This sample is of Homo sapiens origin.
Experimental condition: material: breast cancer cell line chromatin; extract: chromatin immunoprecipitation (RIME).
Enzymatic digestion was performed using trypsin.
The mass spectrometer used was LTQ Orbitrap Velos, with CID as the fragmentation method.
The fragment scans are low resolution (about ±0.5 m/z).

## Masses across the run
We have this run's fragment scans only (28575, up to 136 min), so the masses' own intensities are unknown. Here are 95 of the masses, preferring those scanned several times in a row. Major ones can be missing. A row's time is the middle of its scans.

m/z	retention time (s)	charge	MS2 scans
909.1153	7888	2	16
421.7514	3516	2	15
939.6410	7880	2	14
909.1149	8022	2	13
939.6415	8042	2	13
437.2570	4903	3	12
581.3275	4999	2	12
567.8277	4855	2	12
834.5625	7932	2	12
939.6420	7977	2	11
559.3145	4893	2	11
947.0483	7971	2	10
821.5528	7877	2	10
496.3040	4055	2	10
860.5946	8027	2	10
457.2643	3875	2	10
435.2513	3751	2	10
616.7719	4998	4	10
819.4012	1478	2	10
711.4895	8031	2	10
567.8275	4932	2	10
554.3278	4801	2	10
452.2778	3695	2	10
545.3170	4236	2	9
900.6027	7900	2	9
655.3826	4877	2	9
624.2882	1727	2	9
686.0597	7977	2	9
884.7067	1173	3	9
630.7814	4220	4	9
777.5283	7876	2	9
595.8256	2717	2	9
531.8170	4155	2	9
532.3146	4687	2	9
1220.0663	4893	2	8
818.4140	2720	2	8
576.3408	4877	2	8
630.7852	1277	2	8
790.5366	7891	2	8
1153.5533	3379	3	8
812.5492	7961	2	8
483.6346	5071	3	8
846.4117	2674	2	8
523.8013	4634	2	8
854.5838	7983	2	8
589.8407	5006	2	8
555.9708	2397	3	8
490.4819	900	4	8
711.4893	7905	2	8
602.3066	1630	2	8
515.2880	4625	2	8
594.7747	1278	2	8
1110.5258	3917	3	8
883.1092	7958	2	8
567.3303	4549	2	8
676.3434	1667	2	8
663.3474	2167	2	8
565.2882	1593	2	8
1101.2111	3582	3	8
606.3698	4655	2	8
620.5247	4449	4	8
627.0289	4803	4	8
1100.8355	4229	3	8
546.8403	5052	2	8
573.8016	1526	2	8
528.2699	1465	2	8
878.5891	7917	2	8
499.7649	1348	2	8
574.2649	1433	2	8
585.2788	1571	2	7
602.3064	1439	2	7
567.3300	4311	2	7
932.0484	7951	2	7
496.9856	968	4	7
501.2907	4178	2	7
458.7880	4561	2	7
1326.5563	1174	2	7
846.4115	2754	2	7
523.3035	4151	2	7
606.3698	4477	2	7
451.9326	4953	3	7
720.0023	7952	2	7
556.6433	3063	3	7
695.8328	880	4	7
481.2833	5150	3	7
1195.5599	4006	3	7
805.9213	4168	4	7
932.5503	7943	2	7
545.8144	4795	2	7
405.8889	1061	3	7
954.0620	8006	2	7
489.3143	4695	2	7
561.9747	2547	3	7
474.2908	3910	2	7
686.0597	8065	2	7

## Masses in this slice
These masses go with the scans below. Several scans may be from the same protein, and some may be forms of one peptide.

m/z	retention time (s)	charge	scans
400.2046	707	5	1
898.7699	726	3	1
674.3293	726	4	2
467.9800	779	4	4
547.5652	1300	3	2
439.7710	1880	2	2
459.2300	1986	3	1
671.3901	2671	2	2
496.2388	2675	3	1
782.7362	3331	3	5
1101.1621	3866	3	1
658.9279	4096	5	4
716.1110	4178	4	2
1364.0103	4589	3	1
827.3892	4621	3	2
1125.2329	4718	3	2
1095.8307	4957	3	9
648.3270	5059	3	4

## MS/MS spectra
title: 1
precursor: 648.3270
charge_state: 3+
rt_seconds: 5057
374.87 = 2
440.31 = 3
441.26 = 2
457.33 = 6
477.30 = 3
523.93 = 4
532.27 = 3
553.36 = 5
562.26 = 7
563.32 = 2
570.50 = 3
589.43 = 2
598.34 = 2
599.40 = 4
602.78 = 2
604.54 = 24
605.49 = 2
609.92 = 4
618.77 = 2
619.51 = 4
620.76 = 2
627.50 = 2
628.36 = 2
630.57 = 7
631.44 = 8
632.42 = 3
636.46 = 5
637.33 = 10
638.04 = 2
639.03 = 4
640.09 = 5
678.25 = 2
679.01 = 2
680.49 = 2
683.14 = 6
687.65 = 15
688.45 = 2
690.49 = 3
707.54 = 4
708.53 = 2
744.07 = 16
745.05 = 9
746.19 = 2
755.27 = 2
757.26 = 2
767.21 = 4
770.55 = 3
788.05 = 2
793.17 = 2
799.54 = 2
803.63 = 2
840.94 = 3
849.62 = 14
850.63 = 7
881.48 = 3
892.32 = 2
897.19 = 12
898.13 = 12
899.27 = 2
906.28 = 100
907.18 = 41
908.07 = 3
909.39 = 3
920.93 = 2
Candidate: EQQNAFYEILHLPNLN [moderate, 75%] / other [very low, 25%]
From: Immunoglobulin G-binding protein A (spa, P38507, Staphylococcus aureus), a common contaminant, if the peptide is right
Matched peaks:
m/z 457.33: y4
m/z 881.48: b7
m/z 687.65: b11^2
m/z 744.07: b12^2
m/z 849.62: b14^2
m/z 906.28: b15^2
m/z 604.54: y10-H2O^2
m/z 897.19: b15-H2O^2

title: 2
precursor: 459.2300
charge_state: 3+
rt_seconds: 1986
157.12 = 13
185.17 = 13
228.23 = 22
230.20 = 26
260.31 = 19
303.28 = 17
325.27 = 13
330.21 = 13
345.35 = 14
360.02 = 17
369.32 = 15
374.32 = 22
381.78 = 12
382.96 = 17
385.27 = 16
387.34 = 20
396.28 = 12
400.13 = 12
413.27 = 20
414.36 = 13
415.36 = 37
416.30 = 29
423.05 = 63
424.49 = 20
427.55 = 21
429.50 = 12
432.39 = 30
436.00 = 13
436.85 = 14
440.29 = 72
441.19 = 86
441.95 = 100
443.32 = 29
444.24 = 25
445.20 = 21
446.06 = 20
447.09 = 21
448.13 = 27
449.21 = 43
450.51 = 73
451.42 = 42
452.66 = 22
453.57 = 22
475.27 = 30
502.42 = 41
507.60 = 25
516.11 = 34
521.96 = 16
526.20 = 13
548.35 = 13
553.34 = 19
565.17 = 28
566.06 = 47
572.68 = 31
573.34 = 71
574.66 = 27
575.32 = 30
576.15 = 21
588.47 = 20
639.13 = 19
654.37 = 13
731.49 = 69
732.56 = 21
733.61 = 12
Candidate: KVPWFDQQN[Deamidated]GR [moderate, 80%] / KVPWFDQQ[Deamidated]NGR [very low, 10%]
From: Histone H1.10 (H1-10, Q92522)
Matched peaks for the leading candidate:
m/z 475.27: y4
m/z 526.20: y8^2
m/z 228.23: b2
m/z 325.27: b3
m/z 387.34: b6^2
m/z 572.68: b9^2
m/z 157.12: y1-H2O

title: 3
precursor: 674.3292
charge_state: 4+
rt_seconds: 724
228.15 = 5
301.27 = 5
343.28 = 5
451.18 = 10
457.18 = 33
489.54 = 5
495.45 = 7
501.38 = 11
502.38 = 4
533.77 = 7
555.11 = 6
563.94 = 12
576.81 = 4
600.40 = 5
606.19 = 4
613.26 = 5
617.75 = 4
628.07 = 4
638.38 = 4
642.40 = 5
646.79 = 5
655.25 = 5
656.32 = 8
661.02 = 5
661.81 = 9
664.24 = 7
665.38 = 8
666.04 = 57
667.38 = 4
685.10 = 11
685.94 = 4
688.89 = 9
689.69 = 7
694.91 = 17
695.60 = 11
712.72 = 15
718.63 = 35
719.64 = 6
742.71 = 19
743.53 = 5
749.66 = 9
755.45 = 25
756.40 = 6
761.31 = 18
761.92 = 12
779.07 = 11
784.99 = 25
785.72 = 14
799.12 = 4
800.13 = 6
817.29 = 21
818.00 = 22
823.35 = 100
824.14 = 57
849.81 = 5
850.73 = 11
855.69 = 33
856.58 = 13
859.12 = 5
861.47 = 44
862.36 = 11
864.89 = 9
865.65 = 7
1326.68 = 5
Candidate: LNDAQAPKEEDN[Deamidated]NKPGKEDGNKPGK [moderate, 75%] / LNDAQAPKEEDNN[Deamidated]KPGKEDGNKPGK [very low, 20%]
From: Immunoglobulin G-binding protein A (spa, P38507, Staphylococcus aureus), a common contaminant
Matched peaks for the leading candidate:
m/z 301.27: y3
m/z 600.40: y6
m/z 563.94: y11^2
m/z 628.07: y12^2
m/z 685.10: y13^2
m/z 457.18: y13^3
m/z 742.71: y14^2
m/z 495.45: y14^3
m/z 800.13: y15^2
m/z 533.77: y15^3
m/z 864.89: y16^2
m/z 576.81: y16^3
m/z 694.91: y19^3
m/z 718.63: y20^3
m/z 761.31: y21^3
m/z 823.35: y23^3
m/z 861.47: y24^3
m/z 228.15: b2
m/z 343.28: b3
m/z 613.26: b6
m/z 1326.68: b12
m/z 784.99: b14^2 or y22^3

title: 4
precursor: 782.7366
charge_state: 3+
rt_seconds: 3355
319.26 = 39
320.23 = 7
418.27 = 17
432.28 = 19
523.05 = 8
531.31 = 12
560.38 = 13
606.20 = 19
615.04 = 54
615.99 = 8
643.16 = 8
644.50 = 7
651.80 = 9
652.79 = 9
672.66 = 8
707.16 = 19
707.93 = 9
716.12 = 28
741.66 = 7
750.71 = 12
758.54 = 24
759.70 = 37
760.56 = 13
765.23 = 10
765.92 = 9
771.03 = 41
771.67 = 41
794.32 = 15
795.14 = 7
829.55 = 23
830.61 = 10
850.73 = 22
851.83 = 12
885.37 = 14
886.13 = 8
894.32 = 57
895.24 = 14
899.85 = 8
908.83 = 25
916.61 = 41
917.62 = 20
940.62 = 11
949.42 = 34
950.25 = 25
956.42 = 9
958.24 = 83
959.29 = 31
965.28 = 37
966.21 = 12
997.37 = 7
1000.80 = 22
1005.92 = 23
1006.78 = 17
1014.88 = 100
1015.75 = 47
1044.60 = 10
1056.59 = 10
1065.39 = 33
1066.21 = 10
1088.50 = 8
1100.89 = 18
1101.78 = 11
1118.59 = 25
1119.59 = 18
Candidate: NGFIQSLKDDPSQSANLLAEAK [very high, 99%]
From: Immunoglobulin G-binding protein A (spa, P38507, Staphylococcus aureus), a common contaminant
Matched peaks:
m/z 418.27: y4
m/z 531.31: y5
m/z 644.50: y6
m/z 758.54: y7
m/z 829.55: y8
m/z 916.61: y9
m/z 1044.60: y10
m/z 523.05: y10^2
m/z 615.04: y12^2
m/z 672.66: y13^2
m/z 794.32: y15^2
m/z 850.73: y16^2
m/z 894.32: y17^2
m/z 958.24: y18^2
m/z 1014.88: y19^2
m/z 1088.50: y20^2
m/z 319.26: b3
m/z 432.28: b4
m/z 560.38: b5
m/z 1118.59: b10
m/z 651.80: b12^2
m/z 716.12: b13^2
m/z 759.70: b14^2
m/z 908.83: b17^2
m/z 965.28: b18^2
m/z 1000.80: b19^2
m/z 1065.39: b20^2
m/z 1100.89: b21^2
m/z 707.16: b13-H2O^2
m/z 830.61: y8+i
m/z 917.62: y9+i
m/z 1119.59: b10+i

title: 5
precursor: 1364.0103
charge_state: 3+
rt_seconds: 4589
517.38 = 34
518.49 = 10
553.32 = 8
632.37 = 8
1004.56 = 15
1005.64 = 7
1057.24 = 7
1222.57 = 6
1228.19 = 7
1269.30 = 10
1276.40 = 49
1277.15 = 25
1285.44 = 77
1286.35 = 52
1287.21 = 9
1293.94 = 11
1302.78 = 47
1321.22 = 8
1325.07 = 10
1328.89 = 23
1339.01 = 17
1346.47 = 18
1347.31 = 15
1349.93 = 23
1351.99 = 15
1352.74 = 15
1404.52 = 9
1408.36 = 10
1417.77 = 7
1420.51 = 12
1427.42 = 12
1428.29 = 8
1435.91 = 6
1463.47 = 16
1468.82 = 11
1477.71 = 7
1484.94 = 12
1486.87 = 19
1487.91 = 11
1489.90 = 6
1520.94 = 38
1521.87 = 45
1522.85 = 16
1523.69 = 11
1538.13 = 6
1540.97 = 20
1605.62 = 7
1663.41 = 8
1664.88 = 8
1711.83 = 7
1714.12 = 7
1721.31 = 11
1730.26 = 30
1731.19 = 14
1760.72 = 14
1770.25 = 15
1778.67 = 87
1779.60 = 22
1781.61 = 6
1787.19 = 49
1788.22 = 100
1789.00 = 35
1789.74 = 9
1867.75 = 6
Candidate: EQQNAFYEILHLPN[Deamidated]LTEEQRN[Deamidated]GFIQSLKDDPSVSK [very low, 30%] / EQQNAFYEILHLPNLTEEQ[Deamidated]RN[Deamidated]GFIQSLKDDPSVSK [very low, 30%] / EQQNAFYEILHLPNLTEEQRN[Deamidated]GFIQ[Deamidated]SLKDDPSVSK [very low, 15%] / other [very low, 25%]
From: Immunoglobulin G-binding protein A (spa, P38507, Staphylococcus aureus), a common contaminant, if the peptide is right
Matched peaks for the leading candidate:
m/z 517.38: y5
m/z 632.37: y6
m/z 1520.94: y14
m/z 1302.78: y23^2
m/z 1540.97: y27^2
m/z 1605.62: y28^2
m/z 1760.72: y30^2
m/z 1321.22: y34^3
m/z 1486.87: b12
m/z 1228.19: b20^2
m/z 1285.44: b21^2
m/z 1730.26: b29^2
m/z 1293.94: y23-H2O^2
m/z 553.32: b5-H2O
m/z 1468.82: b12-H2O
m/z 1663.41: b28-H2O^2
m/z 1778.67: b30-H2O^2
m/z 1787.19: b30^2 or y31-H2O^2
m/z 518.49: y5+i
m/z 1487.91: b12+i

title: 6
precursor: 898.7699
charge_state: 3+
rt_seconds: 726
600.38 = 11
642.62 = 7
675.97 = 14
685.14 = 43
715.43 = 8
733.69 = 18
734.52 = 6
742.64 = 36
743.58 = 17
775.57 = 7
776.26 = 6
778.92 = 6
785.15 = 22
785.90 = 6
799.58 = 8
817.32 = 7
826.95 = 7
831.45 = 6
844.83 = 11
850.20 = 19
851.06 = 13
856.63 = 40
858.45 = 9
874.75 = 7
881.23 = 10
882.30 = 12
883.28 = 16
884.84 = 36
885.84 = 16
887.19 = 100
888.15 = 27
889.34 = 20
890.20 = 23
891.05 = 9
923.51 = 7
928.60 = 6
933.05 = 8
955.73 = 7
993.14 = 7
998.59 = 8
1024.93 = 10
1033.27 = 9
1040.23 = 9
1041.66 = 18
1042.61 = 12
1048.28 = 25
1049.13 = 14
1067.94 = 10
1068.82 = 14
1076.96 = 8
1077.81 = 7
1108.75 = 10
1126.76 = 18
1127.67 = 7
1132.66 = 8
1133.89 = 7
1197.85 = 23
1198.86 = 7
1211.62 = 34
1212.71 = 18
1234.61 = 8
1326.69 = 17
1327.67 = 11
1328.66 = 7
Candidate: LNDAQAPKEEDN[Deamidated]NKPGKEDGNKPGK [moderate, 75%] / LNDAQAPKEEDNN[Deamidated]KPGKEDGNKPGK [very low, 20%]
From: Immunoglobulin G-binding protein A (spa, P38507, Staphylococcus aureus), a common contaminant
Matched peaks for the leading candidate:
m/z 600.38: y6
m/z 715.43: y7
m/z 1126.76: y11
m/z 685.14: y13^2
m/z 742.64: y14^2
m/z 993.14: y18^2
m/z 1041.66: y19^2
m/z 1211.62: b11
m/z 1326.69: b12
m/z 1048.28: b19^2
m/z 1197.85: b22^2
m/z 1108.75: y11-H2O
m/z 785.15: b14^2 or y22^3
m/z 1076.96: b20^2 or y20^2
m/z 1127.67: y11+i
m/z 1212.71: b11+i
m/z 1327.67: b12+i

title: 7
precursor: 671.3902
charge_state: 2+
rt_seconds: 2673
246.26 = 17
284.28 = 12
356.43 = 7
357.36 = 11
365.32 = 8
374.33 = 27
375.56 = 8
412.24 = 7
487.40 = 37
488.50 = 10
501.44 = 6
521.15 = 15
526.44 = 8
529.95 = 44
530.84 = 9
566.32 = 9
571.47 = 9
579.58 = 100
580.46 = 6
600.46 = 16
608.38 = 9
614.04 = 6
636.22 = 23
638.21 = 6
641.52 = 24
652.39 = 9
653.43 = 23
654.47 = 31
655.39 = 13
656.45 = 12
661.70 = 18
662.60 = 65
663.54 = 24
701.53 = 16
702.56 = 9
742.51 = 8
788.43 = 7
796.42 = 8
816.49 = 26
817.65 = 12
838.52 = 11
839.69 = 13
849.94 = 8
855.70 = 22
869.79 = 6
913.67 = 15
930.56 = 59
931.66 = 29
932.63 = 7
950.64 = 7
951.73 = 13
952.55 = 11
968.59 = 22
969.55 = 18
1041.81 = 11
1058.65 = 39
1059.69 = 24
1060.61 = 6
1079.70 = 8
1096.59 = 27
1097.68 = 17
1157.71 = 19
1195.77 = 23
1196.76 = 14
Candidate: ALVQNDTLLQVK [very high, 99%]
From: Histone H1.10 (H1-10, Q92522)
Matched peaks:
m/z 246.26: y2
m/z 374.33: y3
m/z 487.40: y4
m/z 600.46: y5
m/z 701.53: y6
m/z 816.49: y7
m/z 930.56: y8
m/z 1058.65: y9
m/z 529.95: y9^2
m/z 1157.71: y10
m/z 579.58: y10^2
m/z 636.22: y11^2
m/z 284.28: b3
m/z 412.24: b4
m/z 526.44: b5
m/z 641.52: b6
m/z 742.51: b7
m/z 968.59: b9
m/z 1096.59: b10
m/z 1195.77: b11
m/z 356.43: y3-H2O
m/z 838.52: b8-NH3
m/z 950.64: b9-H2O
m/z 1079.70: b10-NH3
m/z 662.60: p-H2O^2
m/z 488.50: y4+i
m/z 702.56: y6+i
m/z 817.65: y7+i
m/z 931.66: y8+i
m/z 1059.69: y9+i
m/z 1097.68: b10+i
m/z 1196.76: b11+i

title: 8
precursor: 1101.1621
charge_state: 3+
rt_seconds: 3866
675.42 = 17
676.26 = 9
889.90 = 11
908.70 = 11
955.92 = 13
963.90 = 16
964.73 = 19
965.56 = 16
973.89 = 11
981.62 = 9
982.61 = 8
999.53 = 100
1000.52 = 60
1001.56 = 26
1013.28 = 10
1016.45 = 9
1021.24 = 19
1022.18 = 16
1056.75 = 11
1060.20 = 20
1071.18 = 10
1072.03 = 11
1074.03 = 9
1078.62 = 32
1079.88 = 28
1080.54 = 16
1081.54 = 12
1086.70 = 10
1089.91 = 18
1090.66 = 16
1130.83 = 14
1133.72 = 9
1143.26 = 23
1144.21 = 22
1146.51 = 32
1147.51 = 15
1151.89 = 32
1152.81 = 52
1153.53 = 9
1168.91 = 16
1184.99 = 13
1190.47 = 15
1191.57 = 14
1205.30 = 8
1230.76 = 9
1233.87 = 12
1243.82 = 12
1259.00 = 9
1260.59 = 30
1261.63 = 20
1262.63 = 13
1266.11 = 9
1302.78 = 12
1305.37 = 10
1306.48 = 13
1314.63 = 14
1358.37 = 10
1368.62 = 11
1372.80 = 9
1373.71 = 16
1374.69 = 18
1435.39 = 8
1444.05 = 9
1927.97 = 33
Candidate: ADNNFNKEQQ[Deamidated]N[Deamidated]AFYEILNM[Oxidation]PNLNEEQR [low, 45%] / ADNNFNKEQ[Deamidated]QN[Deamidated]AFYEILNM[Oxidation]PNLNEEQR [very low, 25%] / ADNNFNKEQ[Deamidated]Q[Deamidated]NAFYEILNM[Oxidation]PNLNEEQR [very low, 5%] / other [very low, 25%]
From: Immunoglobulin G-binding protein A (spa, P38507, Staphylococcus aureus), a common contaminant, if the peptide is right
Matched peaks for the leading candidate:
m/z 675.42: y5
m/z 999.53: y8
m/z 1146.51: y9
m/z 1260.59: y10
m/z 1373.71: y11
m/z 889.90: y14^2
m/z 1056.75: y17^2
m/z 1184.99: y19^2
m/z 1444.05: y23^2
m/z 1190.47: b10
m/z 908.70: b15^2
m/z 1078.62: b18^2
m/z 1151.89: b19^2
m/z 955.92: b16-H2O^2
m/z 1143.26: b19-H2O^2
m/z 1000.52: y8+i
m/z 1147.51: y9+i
m/z 1191.57: b10+i
m/z 1261.63: y10+i

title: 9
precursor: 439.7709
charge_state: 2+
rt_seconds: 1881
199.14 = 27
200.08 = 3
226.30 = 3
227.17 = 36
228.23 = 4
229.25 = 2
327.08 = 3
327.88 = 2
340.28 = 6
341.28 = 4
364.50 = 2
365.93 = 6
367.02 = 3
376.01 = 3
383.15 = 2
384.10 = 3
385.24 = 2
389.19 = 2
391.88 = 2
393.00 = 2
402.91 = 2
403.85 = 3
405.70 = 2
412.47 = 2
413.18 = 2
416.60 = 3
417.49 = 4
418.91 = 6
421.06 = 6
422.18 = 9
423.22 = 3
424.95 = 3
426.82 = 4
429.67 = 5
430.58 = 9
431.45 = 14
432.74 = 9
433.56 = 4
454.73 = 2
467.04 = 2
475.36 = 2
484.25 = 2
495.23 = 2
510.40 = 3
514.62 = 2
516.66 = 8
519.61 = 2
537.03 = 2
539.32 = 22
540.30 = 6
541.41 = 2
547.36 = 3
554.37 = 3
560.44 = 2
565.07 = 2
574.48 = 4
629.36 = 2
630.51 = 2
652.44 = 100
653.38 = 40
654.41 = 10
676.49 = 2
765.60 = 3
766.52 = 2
Candidate: LLTFKEK [low, 60%] / other [low, 40%]
Matched peaks:
m/z 652.44: y5
m/z 765.60: y6
m/z 227.17: b2
m/z 199.14: a2
m/z 430.58: p-H2O^2
m/z 653.38: y5+i
m/z 766.52: y6+i

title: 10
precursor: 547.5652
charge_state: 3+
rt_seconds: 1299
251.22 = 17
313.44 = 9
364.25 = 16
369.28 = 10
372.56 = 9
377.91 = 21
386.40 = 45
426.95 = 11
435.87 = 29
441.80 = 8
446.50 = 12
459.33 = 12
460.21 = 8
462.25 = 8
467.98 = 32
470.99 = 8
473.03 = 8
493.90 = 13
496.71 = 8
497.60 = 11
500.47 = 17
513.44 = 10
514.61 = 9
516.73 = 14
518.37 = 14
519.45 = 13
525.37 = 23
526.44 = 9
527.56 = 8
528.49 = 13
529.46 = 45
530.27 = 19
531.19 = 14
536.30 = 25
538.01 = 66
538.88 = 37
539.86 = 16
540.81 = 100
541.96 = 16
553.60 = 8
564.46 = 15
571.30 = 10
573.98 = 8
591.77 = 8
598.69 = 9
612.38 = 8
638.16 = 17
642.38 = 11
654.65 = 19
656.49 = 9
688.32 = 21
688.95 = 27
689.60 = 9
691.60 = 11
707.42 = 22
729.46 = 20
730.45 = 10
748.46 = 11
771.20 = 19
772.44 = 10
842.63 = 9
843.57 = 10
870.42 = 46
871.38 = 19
Candidate: GHSFNVEYDDSQDK [very low, 35%] / other [moderate, 65%]
From: Carbonic anhydrase 2 (CA2, P00921, Bos taurus), a common contaminant, if the peptide is right
Matched peaks:
m/z 707.42: y6
m/z 870.42: y7
m/z 435.87: y7^2
m/z 500.47: y8^2
m/z 642.38: b6
m/z 386.40: b7^2
m/z 467.98: b8^2
m/z 540.81: y9-H2O^2
m/z 573.98: b10-H2O^2
m/z 525.37: b9^2 or b5-H2O
m/z 871.38: y7+i

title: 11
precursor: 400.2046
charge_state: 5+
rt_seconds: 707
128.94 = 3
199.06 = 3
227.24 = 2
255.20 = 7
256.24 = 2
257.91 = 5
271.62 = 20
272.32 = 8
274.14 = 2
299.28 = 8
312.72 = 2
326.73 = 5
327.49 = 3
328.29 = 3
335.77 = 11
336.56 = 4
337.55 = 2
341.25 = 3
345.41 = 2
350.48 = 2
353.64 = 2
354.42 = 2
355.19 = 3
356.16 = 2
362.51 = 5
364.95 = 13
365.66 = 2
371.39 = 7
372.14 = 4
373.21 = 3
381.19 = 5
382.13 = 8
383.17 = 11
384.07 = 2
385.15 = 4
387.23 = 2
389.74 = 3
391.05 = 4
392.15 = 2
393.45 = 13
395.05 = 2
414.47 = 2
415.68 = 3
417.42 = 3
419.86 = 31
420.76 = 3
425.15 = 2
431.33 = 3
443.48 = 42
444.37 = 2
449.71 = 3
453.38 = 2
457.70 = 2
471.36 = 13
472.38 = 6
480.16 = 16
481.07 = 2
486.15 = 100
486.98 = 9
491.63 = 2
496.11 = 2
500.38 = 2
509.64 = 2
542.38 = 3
Candidate: KLNDAQAPKEEDN[Deamidated]NKPGK [low, 40%] / KLNDAQAPKEEDNN[Deamidated]KPGK [very low, 20%] / other [low, 40%]
From: Immunoglobulin G-binding protein A (spa, P38507, Staphylococcus aureus), a common contaminant, if the peptide is right
Matched peaks for the leading candidate:
m/z 443.48: y12^3
m/z 486.15: y13^3
m/z 471.36: b4
m/z 542.38: b5
m/z 271.62: b5^2
m/z 335.77: b6^2
m/z 419.86: b8^2 or y11^3
m/z 472.38: b4+i

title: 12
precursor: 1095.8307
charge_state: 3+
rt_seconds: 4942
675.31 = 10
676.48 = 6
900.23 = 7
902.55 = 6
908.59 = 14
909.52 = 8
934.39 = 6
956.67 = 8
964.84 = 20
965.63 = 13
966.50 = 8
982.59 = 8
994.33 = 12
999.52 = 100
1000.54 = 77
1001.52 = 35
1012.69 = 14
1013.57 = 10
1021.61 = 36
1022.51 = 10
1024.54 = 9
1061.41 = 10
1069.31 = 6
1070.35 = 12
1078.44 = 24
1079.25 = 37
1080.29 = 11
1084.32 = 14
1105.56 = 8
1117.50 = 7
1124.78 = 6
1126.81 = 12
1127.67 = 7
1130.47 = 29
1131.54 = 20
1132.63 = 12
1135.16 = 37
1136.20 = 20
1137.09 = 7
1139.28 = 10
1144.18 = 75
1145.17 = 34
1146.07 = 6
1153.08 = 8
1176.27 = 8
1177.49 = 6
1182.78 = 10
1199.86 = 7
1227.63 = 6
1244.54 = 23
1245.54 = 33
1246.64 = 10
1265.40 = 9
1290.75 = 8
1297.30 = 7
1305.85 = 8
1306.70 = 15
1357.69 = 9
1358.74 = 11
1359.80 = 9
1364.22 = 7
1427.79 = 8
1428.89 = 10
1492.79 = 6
Candidate: ADN[Deamidated]NFNKEQQN[Deamidated]AFYEILNMPNLNEEQR [very low, 15%] / ADNNFNKEQQ[Deamidated]N[Deamidated]AFYEILNMPNLNEEQR [very low, 10%] / ADNN[Deamidated]FNKEQQN[Deamidated]AFYEILNMPNLNEEQR [very low, 10%] / ADN[Deamidated]NFNKEQQ[Deamidated]NAFYEILNMPNLNEEQR [very low, 10%] / other [low, 55%]
From: Immunoglobulin G-binding protein A (spa, P38507, Staphylococcus aureus), a common contaminant, if the peptide is right
Matched peaks for the leading candidate:
m/z 675.31: y5
m/z 902.55: y7
m/z 999.52: y8
m/z 1130.47: y9
m/z 1244.54: y10
m/z 1357.69: y11
m/z 934.39: b8
m/z 964.84: b16^2
m/z 1021.61: b17^2
m/z 1078.44: b18^2
m/z 1144.18: b19^2
m/z 1427.79: b24^2
m/z 1227.63: y10-NH3
m/z 1135.16: b19-H2O^2
m/z 908.59: b15^2 or y22^3
m/z 1000.54: y8+i
m/z 1131.54: y9+i

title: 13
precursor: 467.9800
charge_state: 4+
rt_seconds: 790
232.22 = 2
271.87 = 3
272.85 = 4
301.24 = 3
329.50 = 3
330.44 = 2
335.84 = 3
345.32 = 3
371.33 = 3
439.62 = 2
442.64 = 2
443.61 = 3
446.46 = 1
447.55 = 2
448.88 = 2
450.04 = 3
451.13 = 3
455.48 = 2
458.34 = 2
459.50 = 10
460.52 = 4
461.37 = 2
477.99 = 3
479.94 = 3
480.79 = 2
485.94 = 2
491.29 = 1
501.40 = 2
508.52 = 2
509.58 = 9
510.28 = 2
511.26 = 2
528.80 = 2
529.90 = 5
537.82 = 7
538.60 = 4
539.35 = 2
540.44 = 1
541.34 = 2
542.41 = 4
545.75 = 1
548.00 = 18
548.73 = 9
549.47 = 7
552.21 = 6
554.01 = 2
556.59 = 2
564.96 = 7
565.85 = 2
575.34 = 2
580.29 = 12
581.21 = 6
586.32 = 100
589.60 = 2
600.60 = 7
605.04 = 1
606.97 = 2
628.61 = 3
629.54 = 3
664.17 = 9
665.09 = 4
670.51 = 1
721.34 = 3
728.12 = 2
Candidate: LNDAQAPKEEDNN[Deamidated]KPGK [low, 40%] / LNDAQAPKEEDN[Deamidated]NKPGK [very low, 35%] / LN[Deamidated]DAQAPKEEDNNKPGK [very low, 5%] / other [very low, 20%]
From: Immunoglobulin G-binding protein A (spa, P38507, Staphylococcus aureus), a common contaminant, if the peptide is right
Matched peaks for the leading candidate:
m/z 301.24: y3
m/z 580.29: y10^2
m/z 664.17: y12^2
m/z 509.58: y14^3
m/z 548.00: y15^3
m/z 586.32: y16^3
m/z 548.73: b10^2

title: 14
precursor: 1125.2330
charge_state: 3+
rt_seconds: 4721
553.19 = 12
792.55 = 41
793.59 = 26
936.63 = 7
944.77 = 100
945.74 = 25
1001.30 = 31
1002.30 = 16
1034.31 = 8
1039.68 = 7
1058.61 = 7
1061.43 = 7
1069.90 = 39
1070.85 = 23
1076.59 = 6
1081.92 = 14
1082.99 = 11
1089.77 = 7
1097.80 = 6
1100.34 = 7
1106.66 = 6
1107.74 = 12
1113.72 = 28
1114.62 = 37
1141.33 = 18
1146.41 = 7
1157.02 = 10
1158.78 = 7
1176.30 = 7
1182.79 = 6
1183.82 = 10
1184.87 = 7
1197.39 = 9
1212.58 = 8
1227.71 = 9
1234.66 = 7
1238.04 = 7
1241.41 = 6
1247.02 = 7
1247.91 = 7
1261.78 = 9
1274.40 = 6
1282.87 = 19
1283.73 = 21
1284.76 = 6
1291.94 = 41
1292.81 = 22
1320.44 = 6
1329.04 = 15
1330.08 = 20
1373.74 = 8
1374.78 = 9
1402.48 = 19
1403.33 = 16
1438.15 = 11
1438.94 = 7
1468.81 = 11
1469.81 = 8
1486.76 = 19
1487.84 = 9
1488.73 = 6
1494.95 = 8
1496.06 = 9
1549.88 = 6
Candidate: EQQNAFYEILHLPNLNEEQRN[Deamidated]GFIQSLK [moderate, 70%] / EQQNAFYEILHLPNLN[Deamidated]EEQRNGFIQSLK [very low, 5%] / EQQNAFYEILHLPNLNEEQ[Deamidated]RNGFIQSLK [very low, 5%] / EQQNAFYEILHLPN[Deamidated]LNEEQRNGFIQSLK [very low, 5%] / other [very low, 15%]
From: Immunoglobulin G-binding protein A (spa, P38507, Staphylococcus aureus), a common contaminant
Matched peaks for the leading candidate:
m/z 792.55: y7
m/z 944.77: y16^2
m/z 1001.30: y17^2
m/z 1069.90: y18^2
m/z 1182.79: y20^2
m/z 1247.02: y21^2
m/z 1329.04: y22^2
m/z 1402.48: y23^2
m/z 1438.15: y24^2
m/z 1494.95: y25^2
m/z 1039.68: y26^3
m/z 1373.74: b11
m/z 1486.76: b12
m/z 1291.94: b21^2
m/z 553.19: b5-H2O
m/z 1468.81: b12-H2O
m/z 1282.87: b21-H2O^2
m/z 793.59: y7+i
m/z 1374.78: b11+i
m/z 1469.81: b12-H2O+i
m/z 1487.84: b12+i

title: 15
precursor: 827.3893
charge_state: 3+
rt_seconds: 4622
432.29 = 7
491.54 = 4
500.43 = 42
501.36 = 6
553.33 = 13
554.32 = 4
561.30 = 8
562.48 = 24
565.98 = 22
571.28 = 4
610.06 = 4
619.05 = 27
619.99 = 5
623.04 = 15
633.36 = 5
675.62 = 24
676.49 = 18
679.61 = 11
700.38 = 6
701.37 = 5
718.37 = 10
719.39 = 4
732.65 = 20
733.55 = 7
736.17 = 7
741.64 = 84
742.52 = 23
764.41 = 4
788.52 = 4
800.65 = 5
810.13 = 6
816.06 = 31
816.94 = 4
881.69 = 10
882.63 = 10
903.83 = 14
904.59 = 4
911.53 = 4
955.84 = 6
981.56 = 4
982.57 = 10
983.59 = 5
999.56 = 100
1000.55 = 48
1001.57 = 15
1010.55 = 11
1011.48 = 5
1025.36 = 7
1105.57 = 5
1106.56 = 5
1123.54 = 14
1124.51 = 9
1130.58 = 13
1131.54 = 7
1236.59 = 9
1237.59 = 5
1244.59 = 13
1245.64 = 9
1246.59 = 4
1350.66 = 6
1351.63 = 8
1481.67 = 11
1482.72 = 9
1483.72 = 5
Candidate: EQQNAFYEILNMPNLNEEQR [very high, 99%]
From: Immunoglobulin G-binding protein A (spa, P38507, Staphylococcus aureus), a common contaminant
Matched peaks:
m/z 432.29: y3
m/z 561.30: y4
m/z 788.52: y6
m/z 999.56: y8
m/z 1130.58: y9
m/z 565.98: y9^2
m/z 1244.59: y10
m/z 623.04: y10^2
m/z 679.61: y11^2
m/z 736.17: y12^2
m/z 800.65: y13^2
m/z 955.84: y15^2
m/z 571.28: b5
m/z 718.37: b6
m/z 1010.55: b8
m/z 1123.54: b9
m/z 562.48: b9^2
m/z 1236.59: b10
m/z 619.05: b10^2
m/z 1350.66: b11
m/z 1481.67: b12
m/z 741.64: b12^2
m/z 903.83: b15^2
m/z 981.56: y8-H2O
m/z 553.33: b5-H2O
m/z 700.38: b6-H2O
m/z 1105.57: b9-H2O
m/z 610.06: b10-H2O^2
m/z 732.65: b12-H2O^2
m/z 500.43: b4 or y8^2
m/z 881.69: b7 or y14^2
m/z 719.39: b6+i
m/z 1000.55: y8+i
m/z 1011.48: b8+i
m/z 1124.51: b9+i
m/z 1131.54: y9+i
m/z 1237.59: b10+i
m/z 1245.64: y10+i
m/z 1482.72: b12+i

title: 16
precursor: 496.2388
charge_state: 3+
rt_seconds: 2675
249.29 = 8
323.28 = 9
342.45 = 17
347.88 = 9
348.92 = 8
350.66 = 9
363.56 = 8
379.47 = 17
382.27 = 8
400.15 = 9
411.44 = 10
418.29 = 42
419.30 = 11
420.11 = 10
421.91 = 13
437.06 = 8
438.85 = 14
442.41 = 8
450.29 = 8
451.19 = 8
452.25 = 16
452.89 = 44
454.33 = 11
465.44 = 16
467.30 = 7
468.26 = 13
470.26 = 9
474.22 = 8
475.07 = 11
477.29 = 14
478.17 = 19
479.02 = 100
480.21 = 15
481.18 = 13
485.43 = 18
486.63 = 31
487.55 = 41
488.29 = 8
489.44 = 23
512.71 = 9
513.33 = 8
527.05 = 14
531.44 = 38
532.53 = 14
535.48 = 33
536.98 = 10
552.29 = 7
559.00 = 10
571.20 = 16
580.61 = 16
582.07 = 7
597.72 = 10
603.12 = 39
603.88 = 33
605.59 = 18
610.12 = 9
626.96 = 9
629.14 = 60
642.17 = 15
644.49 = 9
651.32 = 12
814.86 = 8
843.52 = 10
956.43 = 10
Relative to scan 4, this peptide measures about 859.49 Da lighter. The peaks in common include that scan's y4, y5 and y6. Moved by the same mass, divided by the ion's charge: scan 4's b17^2 to 479.02 (b9^2 here), b18^2 to 535.48 (b10^2 here).
Candidate: DDPS[Formyl]QSANLLAEAK [low, 55%] / DDPSQS[Formyl]ANLLAEAK [very low, 30%] / other [very low, 15%]
From: Immunoglobulin G-binding protein A (spa, P38507, Staphylococcus aureus), a common contaminant
Matched peaks for the leading candidate:
m/z 418.29: y4
m/z 531.44: y5
m/z 644.49: y6
m/z 580.61: y11^2
m/z 629.14: y12^2
m/z 843.52: b8
m/z 956.43: b9
m/z 479.02: b9^2
m/z 535.48: b10^2
m/z 513.33: y5-H2O
m/z 571.20: b5 or b11^2
m/z 419.30: y4+i
m/z 532.53: y5+i

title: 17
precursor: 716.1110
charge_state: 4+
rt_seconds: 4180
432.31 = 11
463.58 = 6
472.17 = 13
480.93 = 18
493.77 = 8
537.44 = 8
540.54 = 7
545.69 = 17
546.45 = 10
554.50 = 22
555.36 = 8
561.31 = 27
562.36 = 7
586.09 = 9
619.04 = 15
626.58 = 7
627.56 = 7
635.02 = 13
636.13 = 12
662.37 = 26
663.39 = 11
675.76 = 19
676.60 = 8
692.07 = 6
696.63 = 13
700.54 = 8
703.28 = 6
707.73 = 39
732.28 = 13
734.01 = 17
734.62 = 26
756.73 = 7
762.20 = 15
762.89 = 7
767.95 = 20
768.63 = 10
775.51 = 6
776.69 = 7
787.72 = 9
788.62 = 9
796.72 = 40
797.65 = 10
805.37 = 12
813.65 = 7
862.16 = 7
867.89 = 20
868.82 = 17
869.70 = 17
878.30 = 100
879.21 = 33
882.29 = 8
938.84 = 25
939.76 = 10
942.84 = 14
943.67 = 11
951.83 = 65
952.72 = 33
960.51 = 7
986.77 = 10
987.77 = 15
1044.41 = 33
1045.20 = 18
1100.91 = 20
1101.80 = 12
Candidate: FNKEQQNAFYEILHLPNLTEEQR [very high, 99%]
From: Immunoglobulin G-binding protein A (spa, P38507, Staphylococcus aureus), a common contaminant
Matched peaks:
m/z 432.31: y3
m/z 561.31: y4
m/z 662.37: y5
m/z 493.77: y8^2
m/z 619.04: y10^2
m/z 675.76: y11^2
m/z 732.28: y12^2
m/z 796.72: y13^2
m/z 878.30: y14^2
m/z 951.83: y15^2
m/z 960.51: b8
m/z 480.93: b8^2
m/z 554.50: b9^2
m/z 700.54: b11^2
m/z 756.73: b12^2
m/z 813.65: b13^2
m/z 882.29: b14^2
m/z 938.84: b15^2
m/z 1100.91: b18^2
m/z 696.63: y17^3 or b17^3
m/z 1044.41: y17^2 or b17^2
m/z 562.36: y4+i
m/z 663.39: y5+i

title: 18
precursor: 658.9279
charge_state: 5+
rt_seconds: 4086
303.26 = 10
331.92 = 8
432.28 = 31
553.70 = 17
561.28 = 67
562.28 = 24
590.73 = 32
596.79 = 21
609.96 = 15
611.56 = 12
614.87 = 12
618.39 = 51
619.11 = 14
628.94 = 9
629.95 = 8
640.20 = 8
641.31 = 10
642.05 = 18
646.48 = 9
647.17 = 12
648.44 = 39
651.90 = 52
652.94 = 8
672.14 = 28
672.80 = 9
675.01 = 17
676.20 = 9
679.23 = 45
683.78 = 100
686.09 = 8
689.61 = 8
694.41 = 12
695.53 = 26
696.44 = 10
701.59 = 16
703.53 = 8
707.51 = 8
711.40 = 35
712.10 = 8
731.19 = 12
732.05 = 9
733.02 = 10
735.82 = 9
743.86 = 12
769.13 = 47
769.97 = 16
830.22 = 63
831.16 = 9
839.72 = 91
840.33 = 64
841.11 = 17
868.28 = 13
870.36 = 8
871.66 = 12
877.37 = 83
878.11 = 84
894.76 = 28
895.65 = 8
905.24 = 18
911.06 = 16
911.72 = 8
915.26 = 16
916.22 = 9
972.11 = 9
Candidate: ADNKFNKEQQN[Deamidated]AFYEILHLPNLTEEQR [very low, 20%] / ADN[Deamidated]KFNKEQQNAFYEILHLPNLTEEQR [very low, 15%] / ADNKFN[Deamidated]KEQQNAFYEILHLPNLTEEQR [very low, 15%] / ADNKFNKEQQ[Deamidated]NAFYEILHLPNLTEEQR [very low, 10%] / other [low, 40%]
From: Immunoglobulin G-binding protein A (spa, P38507, Staphylococcus aureus), a common contaminant, if the peptide is right
Matched peaks for the leading candidate:
m/z 303.26: y2
m/z 432.28: y3
m/z 561.28: y4
m/z 878.11: y14^2
m/z 695.53: b12^2
m/z 769.13: b13^2
m/z 915.26: b15^2
m/z 839.72: b21^3
m/z 877.37: b22^3
m/z 562.28: y4+i

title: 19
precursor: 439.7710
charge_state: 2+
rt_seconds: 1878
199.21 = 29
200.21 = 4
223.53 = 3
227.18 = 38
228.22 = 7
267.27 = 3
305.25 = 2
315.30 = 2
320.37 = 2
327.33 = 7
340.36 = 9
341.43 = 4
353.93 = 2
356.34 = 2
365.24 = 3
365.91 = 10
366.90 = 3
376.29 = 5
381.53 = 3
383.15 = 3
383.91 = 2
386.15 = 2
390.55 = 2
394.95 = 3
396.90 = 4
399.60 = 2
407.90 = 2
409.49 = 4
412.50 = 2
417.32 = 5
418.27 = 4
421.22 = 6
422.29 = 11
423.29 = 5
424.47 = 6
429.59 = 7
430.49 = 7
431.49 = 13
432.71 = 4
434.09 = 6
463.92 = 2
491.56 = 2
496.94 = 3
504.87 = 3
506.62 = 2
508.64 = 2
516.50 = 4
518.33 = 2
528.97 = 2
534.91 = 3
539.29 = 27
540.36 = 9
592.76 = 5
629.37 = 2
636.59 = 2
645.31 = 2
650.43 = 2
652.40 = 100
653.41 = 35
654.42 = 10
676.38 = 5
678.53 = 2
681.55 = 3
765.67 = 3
Candidate: LLFEKTK [high, 90%]
From: CAP-Gly domain-containing linker protein 1 (CLIP1, P30622)
Matched peaks:
m/z 376.29: y3
m/z 652.40: y5
m/z 227.18: b2
m/z 356.34: b3-H2O
m/z 199.21: a2
m/z 653.41: y5+i

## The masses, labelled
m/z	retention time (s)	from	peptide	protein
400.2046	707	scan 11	KLNDAQAPKEEDN[Deamidated]NKPGK (only a guess)	spa of Staphylococcus aureus, a contaminant, if the peptide is right
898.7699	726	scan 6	LNDAQAPKEEDN[Deamidated]NKPGKEDGNKPGK (site uncertain)	spa of Staphylococcus aureus, a contaminant
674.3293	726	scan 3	LNDAQAPKEEDN[Deamidated]NKPGKEDGNKPGK (site uncertain)	spa of Staphylococcus aureus, a contaminant
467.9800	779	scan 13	LNDAQAPKEEDNN[Deamidated]KPGK (only a guess)	spa of Staphylococcus aureus, a contaminant, if the peptide is right
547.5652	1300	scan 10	GHSFNVEYDDSQDK (only a guess)	CA2 of Bos taurus, a contaminant, if the peptide is right
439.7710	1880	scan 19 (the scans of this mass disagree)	LLFEKTK	CLIP1
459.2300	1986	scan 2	KVPWFDQQN[Deamidated]GR (site uncertain)	H1-10
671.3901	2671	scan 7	ALVQNDTLLQVK	H1-10
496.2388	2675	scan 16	DDPS[Formyl]QSANLLAEAK (site uncertain)	spa of Staphylococcus aureus, a contaminant
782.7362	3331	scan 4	NGFIQSLKDDPSQSANLLAEAK	spa of Staphylococcus aureus, a contaminant
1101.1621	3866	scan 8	ADNNFNKEQQ[Deamidated]N[Deamidated]AFYEILNM[Oxidation]PNLNEEQR (only a guess)	spa of Staphylococcus aureus, a contaminant, if the peptide is right
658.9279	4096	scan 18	ADNKFNKEQQN[Deamidated]AFYEILHLPNLTEEQR (only a guess)	spa of Staphylococcus aureus, a contaminant, if the peptide is right
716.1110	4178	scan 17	FNKEQQNAFYEILHLPNLTEEQR	spa of Staphylococcus aureus, a contaminant
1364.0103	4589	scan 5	EQQNAFYEILHLPN[Deamidated]LTEEQRN[Deamidated]GFIQSLKDDPSVSK (only a guess)	spa of Staphylococcus aureus, a contaminant, if the peptide is right
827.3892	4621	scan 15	EQQNAFYEILNMPNLNEEQR	spa of Staphylococcus aureus, a contaminant
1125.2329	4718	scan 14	EQQNAFYEILHLPNLNEEQRN[Deamidated]GFIQSLK (site uncertain)	spa of Staphylococcus aureus, a contaminant
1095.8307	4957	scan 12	ADN[Deamidated]NFNKEQQN[Deamidated]AFYEILNMPNLNEEQR (only a guess)	spa of Staphylococcus aureus, a contaminant, if the peptide is right
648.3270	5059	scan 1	EQQNAFYEILHLPNLN (uncertain)	spa of Staphylococcus aureus, a contaminant, if the peptide is right

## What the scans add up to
- Scans 2 and 7: 2 peptides of Histone H1.10 (H1-10, Q92522). These scans cover residues 76-86 and 95-106 of its 213 residues.
- Scans 3, 4, 6, 14, 15, 16 and 17: 6 peptides of Immunoglobulin G-binding protein A (spa, P38507, Staphylococcus aureus), a common contaminant. These scans cover residues 161-202, 219-246, 274-296 and 320-344 of its 508 residues. Scans 1, 5, 8, 11, 12, 13 and 18 may belong here too.